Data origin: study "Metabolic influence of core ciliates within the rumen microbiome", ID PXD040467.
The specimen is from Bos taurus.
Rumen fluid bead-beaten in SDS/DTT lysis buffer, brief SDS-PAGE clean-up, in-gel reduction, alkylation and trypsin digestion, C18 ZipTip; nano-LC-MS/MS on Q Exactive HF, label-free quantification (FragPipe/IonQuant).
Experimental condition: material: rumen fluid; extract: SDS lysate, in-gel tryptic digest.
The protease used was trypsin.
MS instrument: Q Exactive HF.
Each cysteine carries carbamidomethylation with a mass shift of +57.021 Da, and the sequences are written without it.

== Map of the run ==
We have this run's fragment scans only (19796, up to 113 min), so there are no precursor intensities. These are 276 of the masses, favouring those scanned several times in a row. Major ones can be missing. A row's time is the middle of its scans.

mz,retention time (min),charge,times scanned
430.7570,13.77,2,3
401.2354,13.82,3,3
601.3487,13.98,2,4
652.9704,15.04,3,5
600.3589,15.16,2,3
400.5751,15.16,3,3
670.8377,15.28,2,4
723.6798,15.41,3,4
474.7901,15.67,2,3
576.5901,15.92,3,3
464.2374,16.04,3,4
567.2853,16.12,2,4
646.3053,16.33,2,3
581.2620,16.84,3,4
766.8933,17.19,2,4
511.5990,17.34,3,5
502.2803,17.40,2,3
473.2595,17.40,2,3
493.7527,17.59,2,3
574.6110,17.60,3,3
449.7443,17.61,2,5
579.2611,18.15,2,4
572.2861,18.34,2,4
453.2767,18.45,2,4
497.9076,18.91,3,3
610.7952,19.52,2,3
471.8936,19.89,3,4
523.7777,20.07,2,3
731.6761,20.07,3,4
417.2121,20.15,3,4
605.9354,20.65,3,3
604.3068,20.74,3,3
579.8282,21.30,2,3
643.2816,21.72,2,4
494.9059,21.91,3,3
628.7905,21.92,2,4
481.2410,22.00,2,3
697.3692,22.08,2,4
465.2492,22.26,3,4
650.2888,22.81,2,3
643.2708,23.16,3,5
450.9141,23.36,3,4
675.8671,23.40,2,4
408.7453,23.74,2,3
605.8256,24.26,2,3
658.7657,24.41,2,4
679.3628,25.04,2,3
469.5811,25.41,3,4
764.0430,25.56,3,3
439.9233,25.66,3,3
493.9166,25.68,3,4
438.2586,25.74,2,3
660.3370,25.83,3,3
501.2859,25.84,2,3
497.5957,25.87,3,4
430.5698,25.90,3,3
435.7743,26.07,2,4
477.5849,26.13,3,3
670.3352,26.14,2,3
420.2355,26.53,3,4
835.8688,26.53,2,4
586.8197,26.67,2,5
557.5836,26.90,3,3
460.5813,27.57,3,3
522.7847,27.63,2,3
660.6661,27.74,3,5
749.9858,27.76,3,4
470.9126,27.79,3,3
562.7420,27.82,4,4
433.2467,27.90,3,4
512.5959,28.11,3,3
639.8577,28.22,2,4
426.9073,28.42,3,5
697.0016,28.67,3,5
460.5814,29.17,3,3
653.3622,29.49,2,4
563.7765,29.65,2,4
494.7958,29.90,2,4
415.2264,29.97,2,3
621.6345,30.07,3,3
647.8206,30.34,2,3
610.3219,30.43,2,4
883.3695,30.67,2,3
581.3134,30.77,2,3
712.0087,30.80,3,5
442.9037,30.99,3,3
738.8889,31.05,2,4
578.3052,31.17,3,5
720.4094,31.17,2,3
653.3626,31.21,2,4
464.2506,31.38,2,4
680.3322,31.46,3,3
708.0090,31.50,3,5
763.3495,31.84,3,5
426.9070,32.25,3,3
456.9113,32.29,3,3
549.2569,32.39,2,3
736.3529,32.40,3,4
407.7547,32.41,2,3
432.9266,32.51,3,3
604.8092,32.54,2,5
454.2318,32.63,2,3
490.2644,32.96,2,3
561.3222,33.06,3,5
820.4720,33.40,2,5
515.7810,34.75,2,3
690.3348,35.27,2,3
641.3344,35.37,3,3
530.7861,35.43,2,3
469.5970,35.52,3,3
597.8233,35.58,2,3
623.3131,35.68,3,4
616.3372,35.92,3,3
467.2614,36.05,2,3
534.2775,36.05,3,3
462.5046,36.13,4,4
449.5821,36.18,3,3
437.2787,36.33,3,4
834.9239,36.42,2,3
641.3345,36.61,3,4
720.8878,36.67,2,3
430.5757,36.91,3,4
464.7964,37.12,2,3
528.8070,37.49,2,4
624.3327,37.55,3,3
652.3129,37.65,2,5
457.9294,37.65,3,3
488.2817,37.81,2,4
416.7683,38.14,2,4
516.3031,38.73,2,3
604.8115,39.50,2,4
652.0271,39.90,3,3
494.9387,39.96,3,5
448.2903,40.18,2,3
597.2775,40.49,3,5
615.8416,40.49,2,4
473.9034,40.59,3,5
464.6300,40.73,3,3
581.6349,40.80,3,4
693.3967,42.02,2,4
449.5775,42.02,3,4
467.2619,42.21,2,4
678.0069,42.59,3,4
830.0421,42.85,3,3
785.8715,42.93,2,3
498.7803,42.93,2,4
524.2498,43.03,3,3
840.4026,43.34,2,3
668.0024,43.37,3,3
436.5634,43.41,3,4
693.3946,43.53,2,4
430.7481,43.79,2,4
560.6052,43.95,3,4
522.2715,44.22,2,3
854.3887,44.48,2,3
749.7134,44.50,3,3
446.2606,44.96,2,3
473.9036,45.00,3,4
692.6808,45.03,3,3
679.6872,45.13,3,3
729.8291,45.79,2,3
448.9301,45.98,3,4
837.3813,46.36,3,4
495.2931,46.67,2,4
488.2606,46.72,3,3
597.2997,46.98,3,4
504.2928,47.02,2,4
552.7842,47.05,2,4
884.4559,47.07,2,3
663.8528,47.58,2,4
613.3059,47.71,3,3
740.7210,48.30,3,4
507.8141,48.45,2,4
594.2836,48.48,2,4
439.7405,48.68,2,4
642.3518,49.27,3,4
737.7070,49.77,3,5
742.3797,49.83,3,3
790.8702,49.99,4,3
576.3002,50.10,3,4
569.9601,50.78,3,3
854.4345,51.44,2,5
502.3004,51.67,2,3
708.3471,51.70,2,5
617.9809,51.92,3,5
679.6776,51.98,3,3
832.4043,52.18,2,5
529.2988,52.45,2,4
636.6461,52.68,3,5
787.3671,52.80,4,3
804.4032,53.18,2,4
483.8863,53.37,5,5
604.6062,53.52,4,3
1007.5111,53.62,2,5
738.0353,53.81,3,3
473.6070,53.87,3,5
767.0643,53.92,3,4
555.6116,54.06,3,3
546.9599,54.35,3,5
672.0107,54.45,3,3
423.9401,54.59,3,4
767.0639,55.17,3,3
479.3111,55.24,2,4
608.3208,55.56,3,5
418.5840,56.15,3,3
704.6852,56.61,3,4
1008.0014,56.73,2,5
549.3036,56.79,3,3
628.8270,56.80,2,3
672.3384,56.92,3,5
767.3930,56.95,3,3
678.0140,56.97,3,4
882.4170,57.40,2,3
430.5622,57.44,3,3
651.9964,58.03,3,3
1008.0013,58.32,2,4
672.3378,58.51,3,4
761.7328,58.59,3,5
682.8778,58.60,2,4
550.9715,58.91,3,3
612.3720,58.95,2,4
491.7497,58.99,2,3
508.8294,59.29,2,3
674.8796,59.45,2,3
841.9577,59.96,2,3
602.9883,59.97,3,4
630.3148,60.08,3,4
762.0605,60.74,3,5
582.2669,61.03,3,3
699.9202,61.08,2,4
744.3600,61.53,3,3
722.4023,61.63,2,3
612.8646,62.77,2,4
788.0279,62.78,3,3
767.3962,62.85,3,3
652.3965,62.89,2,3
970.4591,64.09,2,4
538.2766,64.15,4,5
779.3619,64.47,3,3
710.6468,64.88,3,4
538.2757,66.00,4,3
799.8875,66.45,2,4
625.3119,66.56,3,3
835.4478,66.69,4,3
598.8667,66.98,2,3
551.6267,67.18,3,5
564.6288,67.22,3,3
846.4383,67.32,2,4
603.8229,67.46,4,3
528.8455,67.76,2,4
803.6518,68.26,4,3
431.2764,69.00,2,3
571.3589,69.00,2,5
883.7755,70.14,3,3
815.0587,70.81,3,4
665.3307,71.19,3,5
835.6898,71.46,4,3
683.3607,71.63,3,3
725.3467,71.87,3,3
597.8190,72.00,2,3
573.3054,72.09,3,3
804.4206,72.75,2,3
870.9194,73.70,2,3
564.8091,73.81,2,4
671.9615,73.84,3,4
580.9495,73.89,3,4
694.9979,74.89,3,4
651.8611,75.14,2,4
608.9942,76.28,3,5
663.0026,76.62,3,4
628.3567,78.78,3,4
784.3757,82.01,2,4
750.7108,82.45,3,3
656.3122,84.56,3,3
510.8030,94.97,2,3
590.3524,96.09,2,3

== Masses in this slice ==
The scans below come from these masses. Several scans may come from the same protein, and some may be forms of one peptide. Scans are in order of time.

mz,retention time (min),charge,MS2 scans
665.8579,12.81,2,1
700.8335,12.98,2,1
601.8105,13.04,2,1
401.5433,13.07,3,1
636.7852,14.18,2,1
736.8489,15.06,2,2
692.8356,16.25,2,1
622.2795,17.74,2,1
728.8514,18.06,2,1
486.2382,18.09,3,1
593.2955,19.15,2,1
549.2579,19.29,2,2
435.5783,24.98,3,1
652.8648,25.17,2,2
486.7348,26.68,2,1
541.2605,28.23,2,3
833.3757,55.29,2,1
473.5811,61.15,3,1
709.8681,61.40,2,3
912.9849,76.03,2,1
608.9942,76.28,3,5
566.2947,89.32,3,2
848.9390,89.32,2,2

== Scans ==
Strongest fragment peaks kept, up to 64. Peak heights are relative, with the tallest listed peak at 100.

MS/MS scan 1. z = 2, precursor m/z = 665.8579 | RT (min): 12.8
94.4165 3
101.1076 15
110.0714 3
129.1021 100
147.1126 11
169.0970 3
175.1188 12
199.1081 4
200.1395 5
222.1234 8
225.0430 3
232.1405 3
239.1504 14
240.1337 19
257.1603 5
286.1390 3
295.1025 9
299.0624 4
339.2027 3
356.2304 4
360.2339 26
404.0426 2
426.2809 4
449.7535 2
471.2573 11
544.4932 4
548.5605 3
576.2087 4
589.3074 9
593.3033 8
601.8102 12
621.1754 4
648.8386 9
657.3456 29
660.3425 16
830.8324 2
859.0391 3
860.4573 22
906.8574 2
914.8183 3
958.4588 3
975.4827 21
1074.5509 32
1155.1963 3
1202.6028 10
Call: KQVDSLANDKGR - secure
Matched peaks: 175.1188 y1 | 232.1405 y2 | 360.2339 y3 | 589.3074 y5 | 660.3425 y6 | 860.4573 y8 | 975.4827 y9 | 1074.5509 y10 | 1202.6028 y11 | 601.8102 y11(2+) | 257.1603 b2 | 356.2304 b3 | 471.2573 b4 | 958.4588 y9-NH3 | 593.3033 y11-NH3(2+) | 239.1504 b2-H2O | 240.1337 b2-NH3 | 339.2027 b3-NH3 | 101.1076 a1 | 657.3456 precursor-NH3(2+)

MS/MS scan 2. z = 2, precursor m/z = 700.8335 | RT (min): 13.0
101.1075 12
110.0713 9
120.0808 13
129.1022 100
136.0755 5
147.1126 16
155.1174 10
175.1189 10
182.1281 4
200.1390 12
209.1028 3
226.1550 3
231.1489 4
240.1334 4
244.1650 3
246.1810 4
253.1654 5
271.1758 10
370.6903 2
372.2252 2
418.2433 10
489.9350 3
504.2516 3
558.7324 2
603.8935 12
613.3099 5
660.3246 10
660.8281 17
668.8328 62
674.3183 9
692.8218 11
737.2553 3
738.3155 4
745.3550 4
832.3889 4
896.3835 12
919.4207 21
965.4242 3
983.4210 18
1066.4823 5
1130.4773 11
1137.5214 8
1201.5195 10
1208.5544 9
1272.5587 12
Call: KAAFSSASM(ox)SGGAGR - secure
Matched peaks: 175.1189 y1 | 504.2516 y6 | 738.3155 y8 | 896.3835 y10 | 983.4210 y11 | 1130.4773 y12 | 1201.5195 y13 | 1272.5587 y14 | 200.1390 b2 | 271.1758 b3 | 418.2433 b4 | 674.3183 y8-CH4SO | 745.3550 y9-CH4SO | 832.3889 y10-CH4SO | 919.4207 y11-CH4SO | 1066.4823 y12-CH4SO | 1137.5214 y13-CH4SO | 1208.5544 y14-CH4SO | 182.1281 b2-H2O | 253.1654 b3-H2O | 101.1075 a1 | 668.8328 precursor-CH4SO(2+) | 120.0808 imm(F)

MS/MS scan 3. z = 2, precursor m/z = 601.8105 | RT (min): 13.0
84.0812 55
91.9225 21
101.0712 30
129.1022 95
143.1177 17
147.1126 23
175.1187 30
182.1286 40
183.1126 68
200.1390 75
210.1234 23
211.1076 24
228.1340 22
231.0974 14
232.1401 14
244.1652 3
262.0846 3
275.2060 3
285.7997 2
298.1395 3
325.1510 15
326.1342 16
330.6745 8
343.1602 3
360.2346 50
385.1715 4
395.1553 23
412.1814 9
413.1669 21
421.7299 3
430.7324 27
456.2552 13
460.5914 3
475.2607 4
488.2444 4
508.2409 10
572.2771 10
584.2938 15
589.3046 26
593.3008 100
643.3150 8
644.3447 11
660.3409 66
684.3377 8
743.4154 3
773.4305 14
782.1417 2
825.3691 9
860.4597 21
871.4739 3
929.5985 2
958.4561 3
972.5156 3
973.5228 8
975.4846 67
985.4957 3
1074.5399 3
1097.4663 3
Relative to scan 1, this peptide measures about 128.09 Da lighter. Shared peaks include that scan's y1, y2, y3, y5, y6, y8 and y9. Shifted by that mass: scan 1's b3 to 228.1340 (b2 here), b4 to 343.1602 (b3 here).
Call: QVDSLANDKGR - secure
Matched peaks: 175.1187 y1 | 232.1401 y2 | 360.2346 y3 | 475.2607 y4 | 589.3046 y5 | 660.3409 y6 | 330.6745 y6(2+) | 773.4305 y7 | 860.4597 y8 | 430.7324 y8(2+) | 975.4846 y9 | 488.2444 y9(2+) | 228.1340 b2 | 343.1602 b3 | 572.2771 y5-NH3 | 643.3150 y6-NH3 | 421.7299 y8-H2O(2+) | 958.4561 y9-NH3 | 210.1234 b2-H2O | 211.1076 b2-NH3 | 325.1510 b3-H2O | 326.1342 b3-NH3 | 412.1814 b4-H2O | 413.1669 b4-NH3 | 825.3691 b8-H2O | 101.0712 a1 | 200.1390 a2 | 593.3008 precursor-NH3(2+) | 84.0812 imm(K-NH3)

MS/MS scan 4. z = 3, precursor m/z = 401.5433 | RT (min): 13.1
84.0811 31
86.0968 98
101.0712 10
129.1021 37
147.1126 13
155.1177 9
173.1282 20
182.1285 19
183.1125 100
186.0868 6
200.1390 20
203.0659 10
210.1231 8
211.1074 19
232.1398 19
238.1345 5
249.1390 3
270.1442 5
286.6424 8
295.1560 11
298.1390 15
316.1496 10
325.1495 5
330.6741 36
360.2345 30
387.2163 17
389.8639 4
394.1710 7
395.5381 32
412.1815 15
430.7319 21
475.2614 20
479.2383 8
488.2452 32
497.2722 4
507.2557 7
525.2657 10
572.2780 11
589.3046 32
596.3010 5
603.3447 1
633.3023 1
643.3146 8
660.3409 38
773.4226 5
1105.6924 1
Same neutral mass as scan 3, at another charge and at about the same time. The peaks in common include scan 3's y3, y4, y5, y6, y6(2+), y7, y8(2+) and y9(2+).
Call: QVDSLANDKGR - secure
Matched peaks: 232.1398 y2 | 360.2345 y3 | 475.2614 y4 | 238.1345 y4(2+) | 589.3046 y5 | 295.1560 y5(2+) | 660.3409 y6 | 330.6741 y6(2+) | 773.4226 y7 | 387.2163 y7(2+) | 430.7319 y8(2+) | 488.2452 y9(2+) | 572.2780 y5-NH3 | 286.6424 y5-NH3(2+) | 643.3146 y6-NH3 | 479.2383 y9-H2O(2+) | 210.1231 b2-H2O | 211.1074 b2-NH3 | 325.1495 b3-H2O | 412.1815 b4-H2O | 525.2657 b5-H2O | 596.3010 b6-H2O | 101.0712 a1 | 200.1390 a2 | 395.5381 precursor-H2O(3+) | 186.0868 internal AN | 203.0659 internal DS | 298.1390 internal DSL-H2O | 316.1496 internal DSL | 84.0811 imm(K-NH3) | 86.0968 imm(L/I)

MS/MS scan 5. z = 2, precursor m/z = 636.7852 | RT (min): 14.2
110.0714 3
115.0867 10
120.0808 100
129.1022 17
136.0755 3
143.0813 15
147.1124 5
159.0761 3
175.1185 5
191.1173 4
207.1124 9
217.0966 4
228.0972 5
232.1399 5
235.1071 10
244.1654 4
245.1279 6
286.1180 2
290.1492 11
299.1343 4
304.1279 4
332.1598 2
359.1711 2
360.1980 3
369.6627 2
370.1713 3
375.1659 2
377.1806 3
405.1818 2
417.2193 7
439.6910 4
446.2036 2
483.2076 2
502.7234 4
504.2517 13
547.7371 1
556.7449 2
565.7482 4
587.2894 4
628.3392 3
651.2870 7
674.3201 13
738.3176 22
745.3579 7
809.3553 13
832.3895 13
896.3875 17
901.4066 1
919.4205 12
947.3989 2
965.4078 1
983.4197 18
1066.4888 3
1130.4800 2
Relative to scan 2, the neutral mass is about 128.10 Da lighter. Shared peaks include scan 2's y1, y6, y8, y10, y11 and y12. Moved by the same mass: scan 2's b3 to 143.0813 (b2 here), b4 to 290.1492 (b3 here).
Call: AAFSSASM(ox)SGGAGR - secure
Matched peaks: 175.1185 y1 | 232.1399 y2 | 360.1980 y4 | 417.2193 y5 | 504.2517 y6 | 651.2870 y7 | 738.3176 y8 | 369.6627 y8(2+) | 809.3553 y9 | 405.1818 y9(2+) | 896.3875 y10 | 983.4197 y11 | 1130.4800 y12 | 565.7482 y12(2+) | 143.0813 b2 | 290.1492 b3 | 377.1806 b4 | 587.2894 y7-CH4SO | 674.3201 y8-CH4SO | 745.3579 y9-CH4SO | 832.3895 y10-CH4SO | 439.6910 y10-H2O(2+) | 919.4205 y11-CH4SO | 965.4078 y11-H2O | 483.2076 y11-H2O(2+) | 1066.4888 y12-CH4SO | 556.7449 y12-H2O(2+) | 359.1711 b4-H2O | 446.2036 b5-H2O | 115.0867 a2 | 159.0761 internal SA | 207.1124 internal FS-CO | 217.0966 internal FS-H2O | 235.1071 internal FS | 120.0808 imm(F)

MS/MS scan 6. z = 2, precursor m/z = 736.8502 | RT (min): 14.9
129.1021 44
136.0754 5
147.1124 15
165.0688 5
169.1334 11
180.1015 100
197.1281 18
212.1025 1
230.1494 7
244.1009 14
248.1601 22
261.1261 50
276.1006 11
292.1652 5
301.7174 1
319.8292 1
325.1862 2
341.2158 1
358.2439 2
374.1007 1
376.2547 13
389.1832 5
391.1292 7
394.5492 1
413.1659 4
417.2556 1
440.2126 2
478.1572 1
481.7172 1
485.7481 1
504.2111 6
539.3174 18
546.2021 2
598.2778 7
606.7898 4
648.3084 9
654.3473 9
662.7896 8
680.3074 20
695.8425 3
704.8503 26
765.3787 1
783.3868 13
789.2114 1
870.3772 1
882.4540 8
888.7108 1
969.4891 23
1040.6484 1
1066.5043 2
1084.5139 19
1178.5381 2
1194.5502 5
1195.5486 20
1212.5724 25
Call: IM(ox)QDSVEDYKTK - secure
Matched peaks: 147.1124 y1 | 248.1601 y2 | 376.2547 y3 | 539.3174 y4 | 654.3473 y5 | 783.3868 y6 | 882.4540 y7 | 969.4891 y8 | 1084.5139 y9 | 1212.5724 y10 | 606.7898 y10(2+) | 680.3074 y11(2+) | 261.1261 b2 | 389.1832 b3 | 504.2111 b4 | 129.1021 y1-H2O | 230.1494 y2-H2O | 358.2439 y3-H2O | 765.3787 y6-H2O | 1066.5043 y9-H2O | 1195.5486 y10-NH3 | 598.2778 y10-NH3(2+) | 648.3084 y11-CH4SO(2+) | 197.1281 b2-CH4SO | 325.1862 b3-CH4SO | 440.2126 b4-CH4SO | 870.3772 b8-CH4SO | 704.8503 precursor-CH4SO(2+) | 276.1006 internal M(ox)Q | 292.1652 internal YK | 391.1292 internal M(ox)QD | 478.1572 internal M(ox)QDS | 136.0754 imm(Y)

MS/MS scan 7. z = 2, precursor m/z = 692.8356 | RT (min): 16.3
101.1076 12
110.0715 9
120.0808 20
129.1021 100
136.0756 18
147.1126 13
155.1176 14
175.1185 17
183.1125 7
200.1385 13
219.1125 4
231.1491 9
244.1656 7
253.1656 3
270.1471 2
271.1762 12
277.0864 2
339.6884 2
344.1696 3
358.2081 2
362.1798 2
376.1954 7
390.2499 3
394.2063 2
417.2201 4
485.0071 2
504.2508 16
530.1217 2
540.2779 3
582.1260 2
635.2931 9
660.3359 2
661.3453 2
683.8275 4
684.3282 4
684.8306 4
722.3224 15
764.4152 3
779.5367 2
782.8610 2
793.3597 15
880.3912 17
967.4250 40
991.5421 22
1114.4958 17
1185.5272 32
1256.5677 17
Against scan 2, the neutral mass is about 16.00 Da lighter. The peaks in common include that scan's b2, b3, y1 and y6. Shifted by that mass: scan 2's y8 to 722.3224, y10 to 880.3912, y11 to 967.4250, y12 to 1114.4958, y13 to 1185.5272.
Call: KAAFSSASMSGGAGR - secure
Matched peaks: 175.1185 y1 | 417.2201 y5 | 504.2508 y6 | 635.2931 y7 | 722.3224 y8 | 793.3597 y9 | 880.3912 y10 | 967.4250 y11 | 1114.4958 y12 | 1185.5272 y13 | 1256.5677 y14 | 200.1385 b2 | 271.1762 b3 | 183.1125 b2-NH3 | 253.1656 b3-H2O | 101.1076 a1 | 683.8275 precursor-H2O(2+) | 219.1125 internal AF | 120.0808 imm(F) | 684.3282 precursor-H2O(2+) isotope | 684.8306 precursor-H2O(2+) 2nd isotope

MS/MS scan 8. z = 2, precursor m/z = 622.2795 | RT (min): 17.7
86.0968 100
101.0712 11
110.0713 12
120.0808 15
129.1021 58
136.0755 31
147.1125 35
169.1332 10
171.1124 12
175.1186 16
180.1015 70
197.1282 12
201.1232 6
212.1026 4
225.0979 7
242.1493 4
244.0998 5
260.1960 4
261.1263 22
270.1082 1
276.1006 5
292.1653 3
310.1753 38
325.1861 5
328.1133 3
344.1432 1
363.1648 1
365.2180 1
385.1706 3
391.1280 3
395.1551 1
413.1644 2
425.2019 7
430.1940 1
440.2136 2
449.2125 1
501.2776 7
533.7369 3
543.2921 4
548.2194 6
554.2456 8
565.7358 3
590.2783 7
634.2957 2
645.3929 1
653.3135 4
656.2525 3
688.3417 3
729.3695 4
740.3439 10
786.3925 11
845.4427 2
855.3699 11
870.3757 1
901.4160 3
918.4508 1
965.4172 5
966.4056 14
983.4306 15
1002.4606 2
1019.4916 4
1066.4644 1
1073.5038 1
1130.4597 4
Against scan 6, this peptide measures about 229.14 Da lighter. The peaks in common include that scan's b2 and y1. Shifted by that mass: scan 6's y4 to 310.1753 (y2 here), y5 to 425.2019 (y3 here), y6 to 554.2456 (y4 here), y7 to 653.3135 (y5 here), y8 to 740.3439 (y6 here).
Call: IM(ox)QDSVEDYK - secure
Matched peaks: 147.1125 y1 | 310.1753 y2 | 425.2019 y3 | 554.2456 y4 | 653.3135 y5 | 740.3439 y6 | 855.3699 y7 | 983.4306 y8 | 1130.4597 y9 | 565.7358 y9(2+) | 261.1263 b2 | 129.1021 y1-H2O | 292.1653 y2-H2O | 965.4172 y8-H2O | 966.4056 y8-NH3 | 1066.4644 y9-CH4SO | 533.7369 y9-CH4SO(2+) | 197.1282 b2-CH4SO | 325.1861 b3-CH4SO | 440.2136 b4-CH4SO | 590.2783 precursor-CH4SO(2+) | 276.1006 internal M(ox)Q | 344.1432 internal VED | 391.1280 internal M(ox)QD | 430.1940 internal QDSV | 86.0968 imm(L/I) | 101.0712 imm(Q) | 136.0755 imm(Y)

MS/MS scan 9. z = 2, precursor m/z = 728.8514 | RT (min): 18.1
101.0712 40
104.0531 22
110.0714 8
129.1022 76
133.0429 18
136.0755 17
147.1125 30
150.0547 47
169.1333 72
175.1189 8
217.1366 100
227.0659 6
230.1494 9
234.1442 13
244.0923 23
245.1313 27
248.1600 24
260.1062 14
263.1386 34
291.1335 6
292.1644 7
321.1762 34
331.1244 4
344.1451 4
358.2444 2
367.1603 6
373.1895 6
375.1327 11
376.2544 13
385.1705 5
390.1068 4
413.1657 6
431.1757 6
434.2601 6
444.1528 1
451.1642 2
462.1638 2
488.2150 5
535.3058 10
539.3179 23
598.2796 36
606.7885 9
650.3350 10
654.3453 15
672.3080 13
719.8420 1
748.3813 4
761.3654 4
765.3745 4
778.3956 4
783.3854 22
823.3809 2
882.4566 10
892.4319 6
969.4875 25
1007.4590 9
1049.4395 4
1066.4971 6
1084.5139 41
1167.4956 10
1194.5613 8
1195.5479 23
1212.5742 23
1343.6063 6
Compared with scan 6, the neutral mass is about 16.00 Da lighter. The peaks in common include that scan's y4, y5, y6, y7, y8, y9, y10 and y10(2+). Shifted by that mass, divided by the ion's charge: scan 6's b2 to 245.1313, b3 to 373.1895, b4 to 488.2150, y11(2+) to 672.3080.
Call: IMQDSVEDYKTK - secure
Matched peaks: 147.1125 y1 | 248.1600 y2 | 376.2544 y3 | 539.3179 y4 | 654.3453 y5 | 783.3854 y6 | 882.4566 y7 | 969.4875 y8 | 1084.5139 y9 | 1212.5742 y10 | 606.7885 y10(2+) | 1343.6063 y11 | 672.3080 y11(2+) | 245.1313 b2 | 373.1895 b3 | 488.2150 b4 | 129.1022 y1-H2O | 230.1494 y2-H2O | 358.2444 y3-H2O | 765.3745 y6-H2O | 1066.4971 y9-H2O | 1194.5613 y10-H2O | 1195.5479 y10-NH3 | 598.2796 y10-NH3(2+) | 217.1366 a2 | 719.8420 precursor-H2O(2+) | 244.0923 internal QD | 260.1062 internal MQ | 292.1644 internal YK | 331.1244 internal QDS | 344.1451 internal VED | 375.1327 internal MQD | 431.1757 internal DSVE | 462.1638 internal MQDS | 101.0712 imm(Q) | 104.0531 imm(M) | 136.0755 imm(Y)

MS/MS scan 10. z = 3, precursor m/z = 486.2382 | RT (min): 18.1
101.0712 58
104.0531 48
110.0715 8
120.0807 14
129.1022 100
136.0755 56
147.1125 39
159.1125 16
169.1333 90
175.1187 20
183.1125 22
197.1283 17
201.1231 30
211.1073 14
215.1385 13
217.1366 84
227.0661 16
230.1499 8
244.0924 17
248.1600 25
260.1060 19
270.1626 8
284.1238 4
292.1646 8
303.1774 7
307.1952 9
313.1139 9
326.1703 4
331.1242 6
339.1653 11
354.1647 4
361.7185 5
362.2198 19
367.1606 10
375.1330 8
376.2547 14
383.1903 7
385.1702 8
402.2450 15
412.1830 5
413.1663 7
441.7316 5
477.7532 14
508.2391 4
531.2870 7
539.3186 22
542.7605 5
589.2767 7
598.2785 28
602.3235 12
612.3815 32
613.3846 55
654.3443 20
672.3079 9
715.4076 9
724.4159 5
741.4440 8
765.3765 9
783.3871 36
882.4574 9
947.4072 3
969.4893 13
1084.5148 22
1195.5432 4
The same neutral mass as scan 9, in a different charge state and at about the same time. Shared peaks include that scan's y3, y4, y5, y6, y7, y8, y9 and y11(2+).
Call: IMQDSVEDYKTK - secure
Matched peaks: 147.1125 y1 | 248.1600 y2 | 376.2547 y3 | 539.3186 y4 | 270.1626 y4(2+) | 654.3443 y5 | 783.3871 y6 | 882.4574 y7 | 441.7316 y7(2+) | 969.4893 y8 | 1084.5148 y9 | 542.7605 y9(2+) | 672.3079 y11(2+) | 129.1022 y1-H2O | 230.1499 y2-H2O | 765.3765 y6-H2O | 383.1903 y6-H2O(2+) | 1195.5432 y10-NH3 | 598.2785 y10-NH3(2+) | 217.1366 a2 | 313.1139 internal QDS-H2O | 331.1242 internal QDS | 375.1330 internal MQD | 508.2391 internal DYKT | 101.0712 imm(Q) | 104.0531 imm(M) | 136.0755 imm(Y)

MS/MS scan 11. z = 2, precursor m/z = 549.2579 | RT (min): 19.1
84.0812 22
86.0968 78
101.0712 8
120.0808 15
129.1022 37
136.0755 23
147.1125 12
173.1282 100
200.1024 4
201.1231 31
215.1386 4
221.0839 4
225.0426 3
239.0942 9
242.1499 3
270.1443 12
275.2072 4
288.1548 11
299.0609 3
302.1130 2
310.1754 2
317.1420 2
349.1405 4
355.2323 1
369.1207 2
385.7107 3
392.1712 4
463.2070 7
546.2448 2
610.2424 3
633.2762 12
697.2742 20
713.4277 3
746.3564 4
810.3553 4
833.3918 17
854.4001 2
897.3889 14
Call: SISISM(ox)AGCR - secure
Matched peaks: 392.1712 y3 | 463.2070 y4 | 610.2424 y5 | 697.2742 y6 | 349.1405 y6(2+) | 810.3553 y7 | 897.3889 y8 | 201.1231 b2 | 288.1548 b3 | 546.2448 y5-CH4SO | 633.2762 y6-CH4SO | 317.1420 y6-CH4SO(2+) | 746.3564 y7-CH4SO | 833.3918 y8-CH4SO | 270.1443 b3-H2O | 173.1282 a2 | 86.0968 imm(L/I)

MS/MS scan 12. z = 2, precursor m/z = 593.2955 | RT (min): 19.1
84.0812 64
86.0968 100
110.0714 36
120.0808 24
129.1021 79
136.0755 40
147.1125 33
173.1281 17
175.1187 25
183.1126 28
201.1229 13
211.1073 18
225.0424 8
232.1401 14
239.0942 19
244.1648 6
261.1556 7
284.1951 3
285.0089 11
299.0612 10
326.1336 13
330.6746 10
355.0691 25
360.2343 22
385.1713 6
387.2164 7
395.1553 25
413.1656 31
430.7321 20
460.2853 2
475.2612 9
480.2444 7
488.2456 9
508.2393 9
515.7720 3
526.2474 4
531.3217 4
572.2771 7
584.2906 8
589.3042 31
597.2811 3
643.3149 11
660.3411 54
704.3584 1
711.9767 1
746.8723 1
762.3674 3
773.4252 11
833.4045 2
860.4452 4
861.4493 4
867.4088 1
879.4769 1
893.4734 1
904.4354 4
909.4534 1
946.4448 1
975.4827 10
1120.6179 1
Relative to scan 3, this peptide measures about 17.03 Da lighter. The peaks in common include scan 3's y4, y5, y6, y6(2+), y7, y8(2+), y9 and y9(2+). Moved by the same mass: that scan's b2 to 211.1073, b3 to 326.1336.
Call: (pyro)-QVDSLANDKGR - secure
Matched peaks: 175.1187 y1 | 232.1401 y2 | 360.2343 y3 | 475.2612 y4 | 589.3042 y5 | 660.3411 y6 | 330.6746 y6(2+) | 773.4252 y7 | 387.2164 y7(2+) | 430.7321 y8(2+) | 975.4827 y9 | 488.2456 y9(2+) | 211.1073 b2 | 326.1336 b3 | 413.1656 b4 | 526.2474 b5 | 597.2811 b6 | 572.2771 y5-NH3 | 643.3149 y6-NH3 | 395.1553 b4-H2O | 508.2393 b5-H2O | 183.1126 a2 | 385.1713 a4 | 584.2906 precursor-H2O(2+) | 173.1281 internal SL-CO | 201.1229 internal SL | 84.0812 imm(K-NH3) | 86.0968 imm(L/I)

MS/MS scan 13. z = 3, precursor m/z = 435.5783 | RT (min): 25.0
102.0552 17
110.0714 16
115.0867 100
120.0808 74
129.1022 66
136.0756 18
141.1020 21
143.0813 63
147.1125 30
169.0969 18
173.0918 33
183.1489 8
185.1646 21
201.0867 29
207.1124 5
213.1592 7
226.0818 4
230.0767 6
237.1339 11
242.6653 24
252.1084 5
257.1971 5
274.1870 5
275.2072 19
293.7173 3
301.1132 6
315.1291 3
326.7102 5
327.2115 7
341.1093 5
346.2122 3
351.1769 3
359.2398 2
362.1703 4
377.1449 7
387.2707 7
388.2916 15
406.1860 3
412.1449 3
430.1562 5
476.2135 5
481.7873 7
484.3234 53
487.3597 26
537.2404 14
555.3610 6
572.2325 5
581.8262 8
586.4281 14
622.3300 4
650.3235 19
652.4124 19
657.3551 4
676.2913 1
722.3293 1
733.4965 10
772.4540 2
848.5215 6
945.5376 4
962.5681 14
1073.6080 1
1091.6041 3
Call: AAAENDFVVLKK - secure
Matched peaks: 147.1125 y1 | 275.2072 y2 | 388.2916 y3 | 487.3597 y4 | 586.4281 y5 | 293.7173 y5(2+) | 733.4965 y6 | 848.5215 y7 | 962.5681 y8 | 481.7873 y8(2+) | 1091.6041 y9 | 581.8262 y10(2+) | 143.0813 b2 | 572.2325 b6 | 129.1022 y1-H2O | 257.1971 y2-H2O | 945.5376 y8-NH3 | 115.0867 a2 | 173.0918 internal AE-CO | 185.1646 internal VL-CO | 201.0867 internal AE | 213.1592 internal VL | 230.0767 internal ND | 315.1291 internal AEN | 346.2122 internal FVV | 362.1703 internal DFV | 377.1449 internal NDF | 430.1562 internal AEND | 476.2135 internal NDFV | 102.0552 imm(E) | 120.0808 imm(F)
Probably mixed in: VHNEGLPAPIVR (3+, m/z 434.58): 237.1339 b2 | 274.1870 y2 | 351.1769 b3 | 387.2707 y3 | 484.3234 y4 | 537.2404 b5 | 555.3610 y5 | 650.3235 b6 | 652.4124 y6

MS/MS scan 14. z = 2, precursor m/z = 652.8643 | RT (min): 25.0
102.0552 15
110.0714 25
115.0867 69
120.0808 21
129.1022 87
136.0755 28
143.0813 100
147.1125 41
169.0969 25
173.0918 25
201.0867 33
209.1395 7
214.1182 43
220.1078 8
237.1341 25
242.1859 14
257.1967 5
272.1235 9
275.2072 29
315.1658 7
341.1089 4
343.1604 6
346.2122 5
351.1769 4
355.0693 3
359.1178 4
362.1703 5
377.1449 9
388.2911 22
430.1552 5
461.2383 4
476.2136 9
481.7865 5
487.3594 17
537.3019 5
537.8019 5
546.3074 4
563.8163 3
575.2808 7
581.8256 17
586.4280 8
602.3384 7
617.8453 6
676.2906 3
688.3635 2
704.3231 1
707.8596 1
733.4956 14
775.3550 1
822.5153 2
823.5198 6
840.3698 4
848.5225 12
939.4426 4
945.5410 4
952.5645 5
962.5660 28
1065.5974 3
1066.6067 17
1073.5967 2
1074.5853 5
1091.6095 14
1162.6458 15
The same neutral mass as scan 13, at another charge and at about the same time. The peaks in common include that scan's y4, y5, y6, y7, y8, y8(2+), y9 and y10(2+).
Call: AAAENDFVVLKK - secure
Matched peaks: 147.1125 y1 | 275.2072 y2 | 388.2911 y3 | 487.3594 y4 | 586.4280 y5 | 733.4956 y6 | 848.5225 y7 | 962.5660 y8 | 481.7865 y8(2+) | 1091.6095 y9 | 546.3074 y9(2+) | 1162.6458 y10 | 581.8256 y10(2+) | 143.0813 b2 | 214.1182 b3 | 343.1604 b4 | 129.1022 y1-H2O | 257.1967 y2-H2O | 945.5410 y8-NH3 | 1073.5967 y9-H2O | 1074.5853 y9-NH3 | 537.3019 y9-H2O(2+) | 115.0867 a2 | 315.1658 a4 | 173.0918 internal AE-CO | 201.0867 internal AE | 242.1859 internal LK | 272.1235 internal AAE | 341.1089 internal END-H2O | 346.2122 internal FVV | 359.1178 internal END | 362.1703 internal DFV | 377.1449 internal NDF | 430.1552 internal AEND | 461.2383 internal DFVV | 476.2136 internal NDFV | 102.0552 imm(E) | 120.0808 imm(F) | 537.8019 y9-H2O(2+) isotope

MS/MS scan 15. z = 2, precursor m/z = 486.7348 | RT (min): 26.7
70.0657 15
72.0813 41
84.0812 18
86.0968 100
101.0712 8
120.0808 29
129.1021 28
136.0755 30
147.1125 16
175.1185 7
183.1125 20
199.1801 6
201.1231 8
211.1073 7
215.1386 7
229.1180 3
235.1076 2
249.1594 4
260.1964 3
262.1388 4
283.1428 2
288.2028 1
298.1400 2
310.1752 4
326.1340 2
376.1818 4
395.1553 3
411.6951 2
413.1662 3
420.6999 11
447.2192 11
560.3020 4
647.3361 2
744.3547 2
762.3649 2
Compared with scan 12, the neutral mass is about 213.12 Da lighter. Shared peaks include that scan's b2, b3 and b4. Moved by the same mass: that scan's y3 to 147.1125 (y1 here), y4 to 262.1388 (y2 here), y5 to 376.1818 (y3 here), y6 to 447.2192 (y4 here), y7 to 560.3020 (y5 here).
Call: (pyro)-QVDSLANDK - secure
Matched peaks: 147.1125 y1 | 262.1388 y2 | 376.1818 y3 | 447.2192 y4 | 560.3020 y5 | 647.3361 y6 | 762.3649 y7 | 211.1073 b2 | 326.1340 b3 | 413.1662 b4 | 129.1021 y1-H2O | 744.3547 y7-H2O | 395.1553 b4-H2O | 183.1125 a2 | 298.1400 a3 | 201.1231 internal SL | 72.0813 imm(V) | 84.0812 imm(K-NH3) | 86.0968 imm(L/I) | 101.0712 imm(Q)

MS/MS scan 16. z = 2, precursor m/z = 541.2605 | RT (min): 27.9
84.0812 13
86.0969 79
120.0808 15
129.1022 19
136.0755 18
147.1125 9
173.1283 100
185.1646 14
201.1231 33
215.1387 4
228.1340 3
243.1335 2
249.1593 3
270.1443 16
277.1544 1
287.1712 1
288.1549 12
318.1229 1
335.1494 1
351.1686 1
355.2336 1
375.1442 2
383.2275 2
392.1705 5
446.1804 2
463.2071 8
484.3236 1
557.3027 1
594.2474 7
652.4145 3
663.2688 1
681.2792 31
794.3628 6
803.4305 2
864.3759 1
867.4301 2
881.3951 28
Compared with scan 11, this peptide measures about 15.99 Da lighter. The peaks in common include that scan's b2, b3, y3 and y4. Shifted by that mass: that scan's y5 to 594.2474, y6 to 681.2792, y7 to 794.3628, y8 to 881.3951.
Call: SISISMAGCR - secure
Matched peaks: 335.1494 y2 | 392.1705 y3 | 463.2071 y4 | 594.2474 y5 | 681.2792 y6 | 794.3628 y7 | 881.3951 y8 | 201.1231 b2 | 288.1549 b3 | 318.1229 y2-NH3 | 375.1442 y3-NH3 | 446.1804 y4-NH3 | 663.2688 y6-H2O | 864.3759 y8-NH3 | 270.1443 b3-H2O | 383.2275 b4-H2O | 173.1283 a2 | 86.0969 imm(L/I)

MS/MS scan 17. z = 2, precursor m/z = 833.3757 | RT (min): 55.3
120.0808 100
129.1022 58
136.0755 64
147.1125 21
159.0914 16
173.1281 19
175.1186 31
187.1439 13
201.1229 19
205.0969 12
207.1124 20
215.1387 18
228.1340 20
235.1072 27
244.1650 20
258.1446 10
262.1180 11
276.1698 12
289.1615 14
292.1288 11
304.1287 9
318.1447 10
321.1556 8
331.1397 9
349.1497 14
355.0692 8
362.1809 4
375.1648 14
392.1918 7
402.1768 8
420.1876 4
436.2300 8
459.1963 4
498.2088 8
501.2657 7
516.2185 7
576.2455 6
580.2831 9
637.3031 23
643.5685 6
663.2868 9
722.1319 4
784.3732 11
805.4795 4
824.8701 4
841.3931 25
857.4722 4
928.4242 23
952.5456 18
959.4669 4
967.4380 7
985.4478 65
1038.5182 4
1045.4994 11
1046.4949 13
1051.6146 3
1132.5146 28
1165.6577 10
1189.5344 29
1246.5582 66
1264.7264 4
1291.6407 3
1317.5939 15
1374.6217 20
Call: SGFGAGGFGSGFGGSFGGR - secure
Matched peaks: 175.1186 y1 | 289.1615 y3 | 436.2300 y4 | 580.2831 y6 | 637.3031 y7 | 784.3732 y8 | 841.3931 y9 | 928.4242 y10 | 985.4478 y11 | 1132.5146 y12 | 1189.5344 y13 | 1246.5582 y14 | 1317.5939 y15 | 1374.6217 y16 | 292.1288 b3 | 349.1497 b4 | 420.1876 b5 | 967.4380 y11-H2O | 331.1397 b4-H2O | 402.1768 b5-H2O | 459.1963 b6-H2O | 516.2185 b7-H2O | 663.2868 b8-H2O | 321.1556 a4 | 392.1918 a5 | 205.0969 internal GF | 207.1124 internal SF-CO | 235.1072 internal SF | 262.1180 internal GFG | 120.0808 imm(F)

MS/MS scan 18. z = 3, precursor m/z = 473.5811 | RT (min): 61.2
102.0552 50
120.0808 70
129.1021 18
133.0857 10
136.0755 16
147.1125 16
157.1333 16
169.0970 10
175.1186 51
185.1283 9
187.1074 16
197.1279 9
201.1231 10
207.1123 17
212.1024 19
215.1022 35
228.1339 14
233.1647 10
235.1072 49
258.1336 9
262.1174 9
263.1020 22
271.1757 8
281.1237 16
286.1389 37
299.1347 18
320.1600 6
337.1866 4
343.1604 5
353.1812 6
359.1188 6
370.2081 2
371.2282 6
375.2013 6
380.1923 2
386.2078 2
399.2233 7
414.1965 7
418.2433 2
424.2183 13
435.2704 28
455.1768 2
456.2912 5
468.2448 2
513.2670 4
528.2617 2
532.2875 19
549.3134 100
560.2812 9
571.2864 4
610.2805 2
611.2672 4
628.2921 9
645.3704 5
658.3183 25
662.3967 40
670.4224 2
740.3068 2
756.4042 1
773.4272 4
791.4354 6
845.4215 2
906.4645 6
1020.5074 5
Call: VDALNDEINFLR - secure
Matched peaks: 175.1186 y1 | 435.2704 y3 | 549.3134 y4 | 662.3967 y5 | 791.4354 y6 | 906.4645 y7 | 1020.5074 y8 | 215.1022 b2 | 286.1389 b3 | 399.2233 b4 | 513.2670 b5 | 628.2921 b6 | 271.1757 y2-NH3 | 418.2433 y3-NH3 | 532.2875 y4-NH3 | 645.3704 y5-NH3 | 773.4272 y6-H2O | 610.2805 b6-H2O | 611.2672 b6-NH3 | 740.3068 b7-NH3 | 187.1074 a2 | 371.2282 a4 | 157.1333 internal AL-CO | 185.1283 internal AL | 228.1339 internal LN | 262.1174 internal NF | 343.1604 internal LND | 359.1188 internal NDE | 375.2013 internal INF | 414.1965 internal DALN | 102.0552 imm(E) | 120.0808 imm(F)

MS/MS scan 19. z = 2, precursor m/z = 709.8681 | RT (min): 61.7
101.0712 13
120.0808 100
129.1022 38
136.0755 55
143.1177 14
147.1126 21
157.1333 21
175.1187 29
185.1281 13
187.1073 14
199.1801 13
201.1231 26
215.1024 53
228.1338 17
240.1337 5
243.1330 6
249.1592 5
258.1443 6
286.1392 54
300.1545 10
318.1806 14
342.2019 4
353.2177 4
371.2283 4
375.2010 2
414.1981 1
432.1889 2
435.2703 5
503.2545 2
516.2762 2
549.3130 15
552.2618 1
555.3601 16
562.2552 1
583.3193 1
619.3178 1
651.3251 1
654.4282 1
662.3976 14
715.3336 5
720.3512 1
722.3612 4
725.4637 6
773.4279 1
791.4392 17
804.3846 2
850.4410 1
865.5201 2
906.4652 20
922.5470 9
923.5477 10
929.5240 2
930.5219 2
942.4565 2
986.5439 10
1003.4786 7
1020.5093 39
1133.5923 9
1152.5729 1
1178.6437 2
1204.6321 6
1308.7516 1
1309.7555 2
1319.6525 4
The same neutral mass as scan 18, in a different charge state. Recurring here: scan 18's b3, y1, y3, y4, y5, y6, y7 and y8.
Call: VDALNDEINFLR - secure
Matched peaks: 175.1187 y1 | 435.2703 y3 | 549.3130 y4 | 662.3976 y5 | 791.4392 y6 | 906.4652 y7 | 1020.5093 y8 | 1133.5923 y9 | 1204.6321 y10 | 1319.6525 y11 | 215.1024 b2 | 286.1392 b3 | 773.4279 y6-H2O | 1003.4786 y8-NH3 | 651.3251 y11-H2O(2+) | 187.1073 a2 | 258.1443 a3 | 157.1333 internal AL-CO | 185.1281 internal AL | 228.1338 internal LN | 243.1330 internal EI | 300.1545 internal DAL | 375.2010 internal INF | 414.1981 internal DALN | 120.0808 imm(F)

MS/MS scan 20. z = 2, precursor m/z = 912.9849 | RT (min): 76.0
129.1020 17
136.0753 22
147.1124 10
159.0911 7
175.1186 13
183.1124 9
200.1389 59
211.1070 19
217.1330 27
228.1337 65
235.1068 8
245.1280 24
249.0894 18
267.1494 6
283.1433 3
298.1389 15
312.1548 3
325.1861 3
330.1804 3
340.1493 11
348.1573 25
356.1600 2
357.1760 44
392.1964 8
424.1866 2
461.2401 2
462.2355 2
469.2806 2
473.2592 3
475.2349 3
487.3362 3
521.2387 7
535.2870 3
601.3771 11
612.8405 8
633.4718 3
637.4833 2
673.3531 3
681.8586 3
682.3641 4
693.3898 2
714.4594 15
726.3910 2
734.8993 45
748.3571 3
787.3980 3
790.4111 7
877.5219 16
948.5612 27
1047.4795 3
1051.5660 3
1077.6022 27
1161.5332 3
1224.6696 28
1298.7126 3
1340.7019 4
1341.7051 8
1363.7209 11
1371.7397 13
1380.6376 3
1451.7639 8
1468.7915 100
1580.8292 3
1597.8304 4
Call: NLEPFFEAYINALRK - secure
Matched peaks: 147.1124 y1 | 487.3362 y4 | 601.3771 y5 | 714.4594 y6 | 877.5219 y7 | 948.5612 y8 | 1077.6022 y9 | 1224.6696 y10 | 612.8405 y10(2+) | 1371.7397 y11 | 1468.7915 y12 | 734.8993 y12(2+) | 1597.8304 y13 | 228.1337 b2 | 357.1760 b3 | 748.3571 b6 | 129.1020 y1-H2O | 1451.7639 y12-NH3 | 726.3910 y12-NH3(2+) | 790.4111 y13-H2O(2+) | 211.1070 b2-NH3 | 340.1493 b3-NH3 | 200.1389 a2 | 217.1330 internal PF-CO | 235.1068 internal AY | 245.1280 internal PF | 348.1573 internal FEA | 392.1964 internal PFF | 424.1866 internal FFE | 462.2355 internal AYIN | 521.2387 internal EPFF | 136.0753 imm(Y)

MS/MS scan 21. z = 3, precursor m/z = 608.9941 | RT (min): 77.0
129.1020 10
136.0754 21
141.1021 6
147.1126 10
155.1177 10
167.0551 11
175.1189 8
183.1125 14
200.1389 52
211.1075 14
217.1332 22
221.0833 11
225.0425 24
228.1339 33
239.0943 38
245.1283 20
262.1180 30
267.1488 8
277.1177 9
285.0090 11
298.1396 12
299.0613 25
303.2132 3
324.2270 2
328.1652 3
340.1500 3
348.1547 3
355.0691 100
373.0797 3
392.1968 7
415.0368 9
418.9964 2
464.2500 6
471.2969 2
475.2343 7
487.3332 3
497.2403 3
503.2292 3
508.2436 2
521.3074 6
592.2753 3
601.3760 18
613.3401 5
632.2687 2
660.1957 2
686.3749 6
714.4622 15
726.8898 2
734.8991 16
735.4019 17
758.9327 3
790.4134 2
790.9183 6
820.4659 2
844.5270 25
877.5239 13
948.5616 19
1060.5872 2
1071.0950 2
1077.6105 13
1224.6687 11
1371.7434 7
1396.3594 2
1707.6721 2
The same neutral mass as scan 20, at another charge. The peaks in common include that scan's y5, y6, y7, y8, y9, y10, y11 and y12(2+).
Call: NLEPFFEAYINALRK - secure
Matched peaks: 147.1126 y1 | 303.2132 y2 | 487.3332 y4 | 601.3760 y5 | 714.4622 y6 | 877.5239 y7 | 948.5616 y8 | 1077.6105 y9 | 1224.6687 y10 | 1371.7434 y11 | 686.3749 y11(2+) | 734.8991 y12(2+) | 228.1339 b2 | 129.1020 y1-H2O | 1060.5872 y9-NH3 | 790.4134 y13-H2O(2+) | 211.1075 b2-NH3 | 340.1500 b3-NH3 | 200.1389 a2 | 348.1547 internal FEA | 392.1968 internal PFF | 592.2753 internal PFFEA | 136.0754 imm(Y) | 735.4019 y12(2+) isotope

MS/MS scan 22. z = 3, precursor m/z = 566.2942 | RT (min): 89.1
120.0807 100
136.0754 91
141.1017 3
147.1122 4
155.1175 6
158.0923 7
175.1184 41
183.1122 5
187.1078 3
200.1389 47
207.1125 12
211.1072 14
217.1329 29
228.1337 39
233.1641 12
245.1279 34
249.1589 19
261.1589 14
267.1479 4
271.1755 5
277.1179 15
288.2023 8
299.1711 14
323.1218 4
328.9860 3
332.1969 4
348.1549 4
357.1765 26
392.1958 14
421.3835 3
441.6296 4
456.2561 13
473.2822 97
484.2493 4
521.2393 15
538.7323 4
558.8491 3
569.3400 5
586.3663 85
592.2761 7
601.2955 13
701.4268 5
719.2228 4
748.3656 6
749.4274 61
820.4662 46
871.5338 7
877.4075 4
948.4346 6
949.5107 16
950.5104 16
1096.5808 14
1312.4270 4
Compared with scan 20, this peptide measures about 128.09 Da lighter. The peaks in common include that scan's b2, b3 and b6. Shifted by that mass: that scan's y5 to 473.2822 (y4 here), y6 to 586.3663 (y5 here), y7 to 749.4274 (y6 here), y8 to 820.4662 (y7 here), y9 to 949.5107 (y8 here).
Call: NLEPFFEAYINALR - secure
Matched peaks: 175.1184 y1 | 288.2023 y2 | 473.2822 y4 | 586.3663 y5 | 749.4274 y6 | 820.4662 y7 | 949.5107 y8 | 1096.5808 y9 | 228.1337 b2 | 357.1765 b3 | 601.2955 b5 | 748.3656 b6 | 877.4075 b7 | 158.0923 y1-NH3 | 271.1755 y2-NH3 | 456.2561 y4-NH3 | 569.3400 y5-NH3 | 211.1072 b2-NH3 | 200.1389 a2 | 217.1329 internal PF-CO | 245.1279 internal PF | 277.1179 internal FE | 299.1711 internal INA | 348.1549 internal FEA | 392.1958 internal PFF | 521.2393 internal EPFF | 592.2761 internal PFFEA | 120.0807 imm(F) | 136.0754 imm(Y) | 950.5104 y8 isotope

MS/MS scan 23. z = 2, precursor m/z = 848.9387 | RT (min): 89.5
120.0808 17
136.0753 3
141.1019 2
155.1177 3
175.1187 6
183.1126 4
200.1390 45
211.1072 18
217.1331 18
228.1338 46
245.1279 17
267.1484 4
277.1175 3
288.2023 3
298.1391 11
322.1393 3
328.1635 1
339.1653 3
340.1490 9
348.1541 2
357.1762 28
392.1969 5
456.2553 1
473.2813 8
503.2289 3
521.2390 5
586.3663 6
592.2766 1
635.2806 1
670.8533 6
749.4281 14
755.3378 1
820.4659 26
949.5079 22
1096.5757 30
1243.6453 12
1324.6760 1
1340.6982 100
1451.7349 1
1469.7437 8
The same neutral mass as scan 22, in a different charge state and at about the same time. Recurring here: that scan's y1, y2, y4, y5, y6, y7, y8 and y9.
Call: NLEPFFEAYINALR - secure
Matched peaks: 175.1187 y1 | 288.2023 y2 | 473.2813 y4 | 586.3663 y5 | 749.4281 y6 | 820.4659 y7 | 949.5079 y8 | 1096.5757 y9 | 1243.6453 y10 | 1340.6982 y11 | 670.8533 y11(2+) | 1469.7437 y12 | 228.1338 b2 | 357.1762 b3 | 456.2553 y4-NH3 | 1451.7349 y12-H2O | 211.1072 b2-NH3 | 339.1653 b3-H2O | 340.1490 b3-NH3 | 200.1390 a2 | 217.1331 internal PF-CO | 245.1279 internal PF | 277.1175 internal FE | 348.1541 internal FEA | 392.1969 internal PFF | 521.2390 internal EPFF | 592.2766 internal PFFEA | 755.3378 internal PFFEAY | 120.0808 imm(F) | 136.0753 imm(Y)

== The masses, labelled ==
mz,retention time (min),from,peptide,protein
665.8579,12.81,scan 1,KQVDSLANDKGR,KRT4
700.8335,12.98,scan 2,KAAFSSASM(ox)SGGAGR,KRT4
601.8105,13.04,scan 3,QVDSLANDKGR,KRT4
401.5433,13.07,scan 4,QVDSLANDKGR,KRT4
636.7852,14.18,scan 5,AAFSSASM(ox)SGGAGR,KRT4
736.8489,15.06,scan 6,IM(ox)QDSVEDYKTK,KRT4
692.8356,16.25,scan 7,KAAFSSASMSGGAGR,KRT4
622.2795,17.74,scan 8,IM(ox)QDSVEDYK,KRT4
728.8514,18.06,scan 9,IMQDSVEDYKTK,KRT4
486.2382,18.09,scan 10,IMQDSVEDYKTK,KRT4
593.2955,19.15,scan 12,(pyro)-QVDSLANDKGR,KRT4
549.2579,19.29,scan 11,SISISM(ox)AGCR,KRT4
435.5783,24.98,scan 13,AAAENDFVVLKK,KRT4
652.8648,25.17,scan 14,AAAENDFVVLKK,KRT4
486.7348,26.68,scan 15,(pyro)-QVDSLANDK,KRT4
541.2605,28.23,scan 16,SISISMAGCR,KRT4
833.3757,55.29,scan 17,SGFGAGGFGSGFGGSFGGR,KRT4
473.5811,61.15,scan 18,VDALNDEINFLR,KRT4
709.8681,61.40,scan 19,VDALNDEINFLR,KRT4
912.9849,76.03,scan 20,NLEPFFEAYINALRK,KRT4
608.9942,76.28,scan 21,NLEPFFEAYINALRK,KRT4
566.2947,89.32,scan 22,NLEPFFEAYINALR,KRT4
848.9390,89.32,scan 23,NLEPFFEAYINALR,KRT4

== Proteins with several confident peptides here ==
- Scans 1, 2, 3, 4, 5, 6, 7, 8, 9, 10, 11, 12, 13, 14, 15, 16, 17, 18, 19, 20, 21, 22 and 23: 13 peptides of KRT4 protein (KRT4, A4IFP2). These scans cover residues 27-41, 60-69, 88-106, 193-218, 225-236, 245-256 and 272-283 of its 549 residues.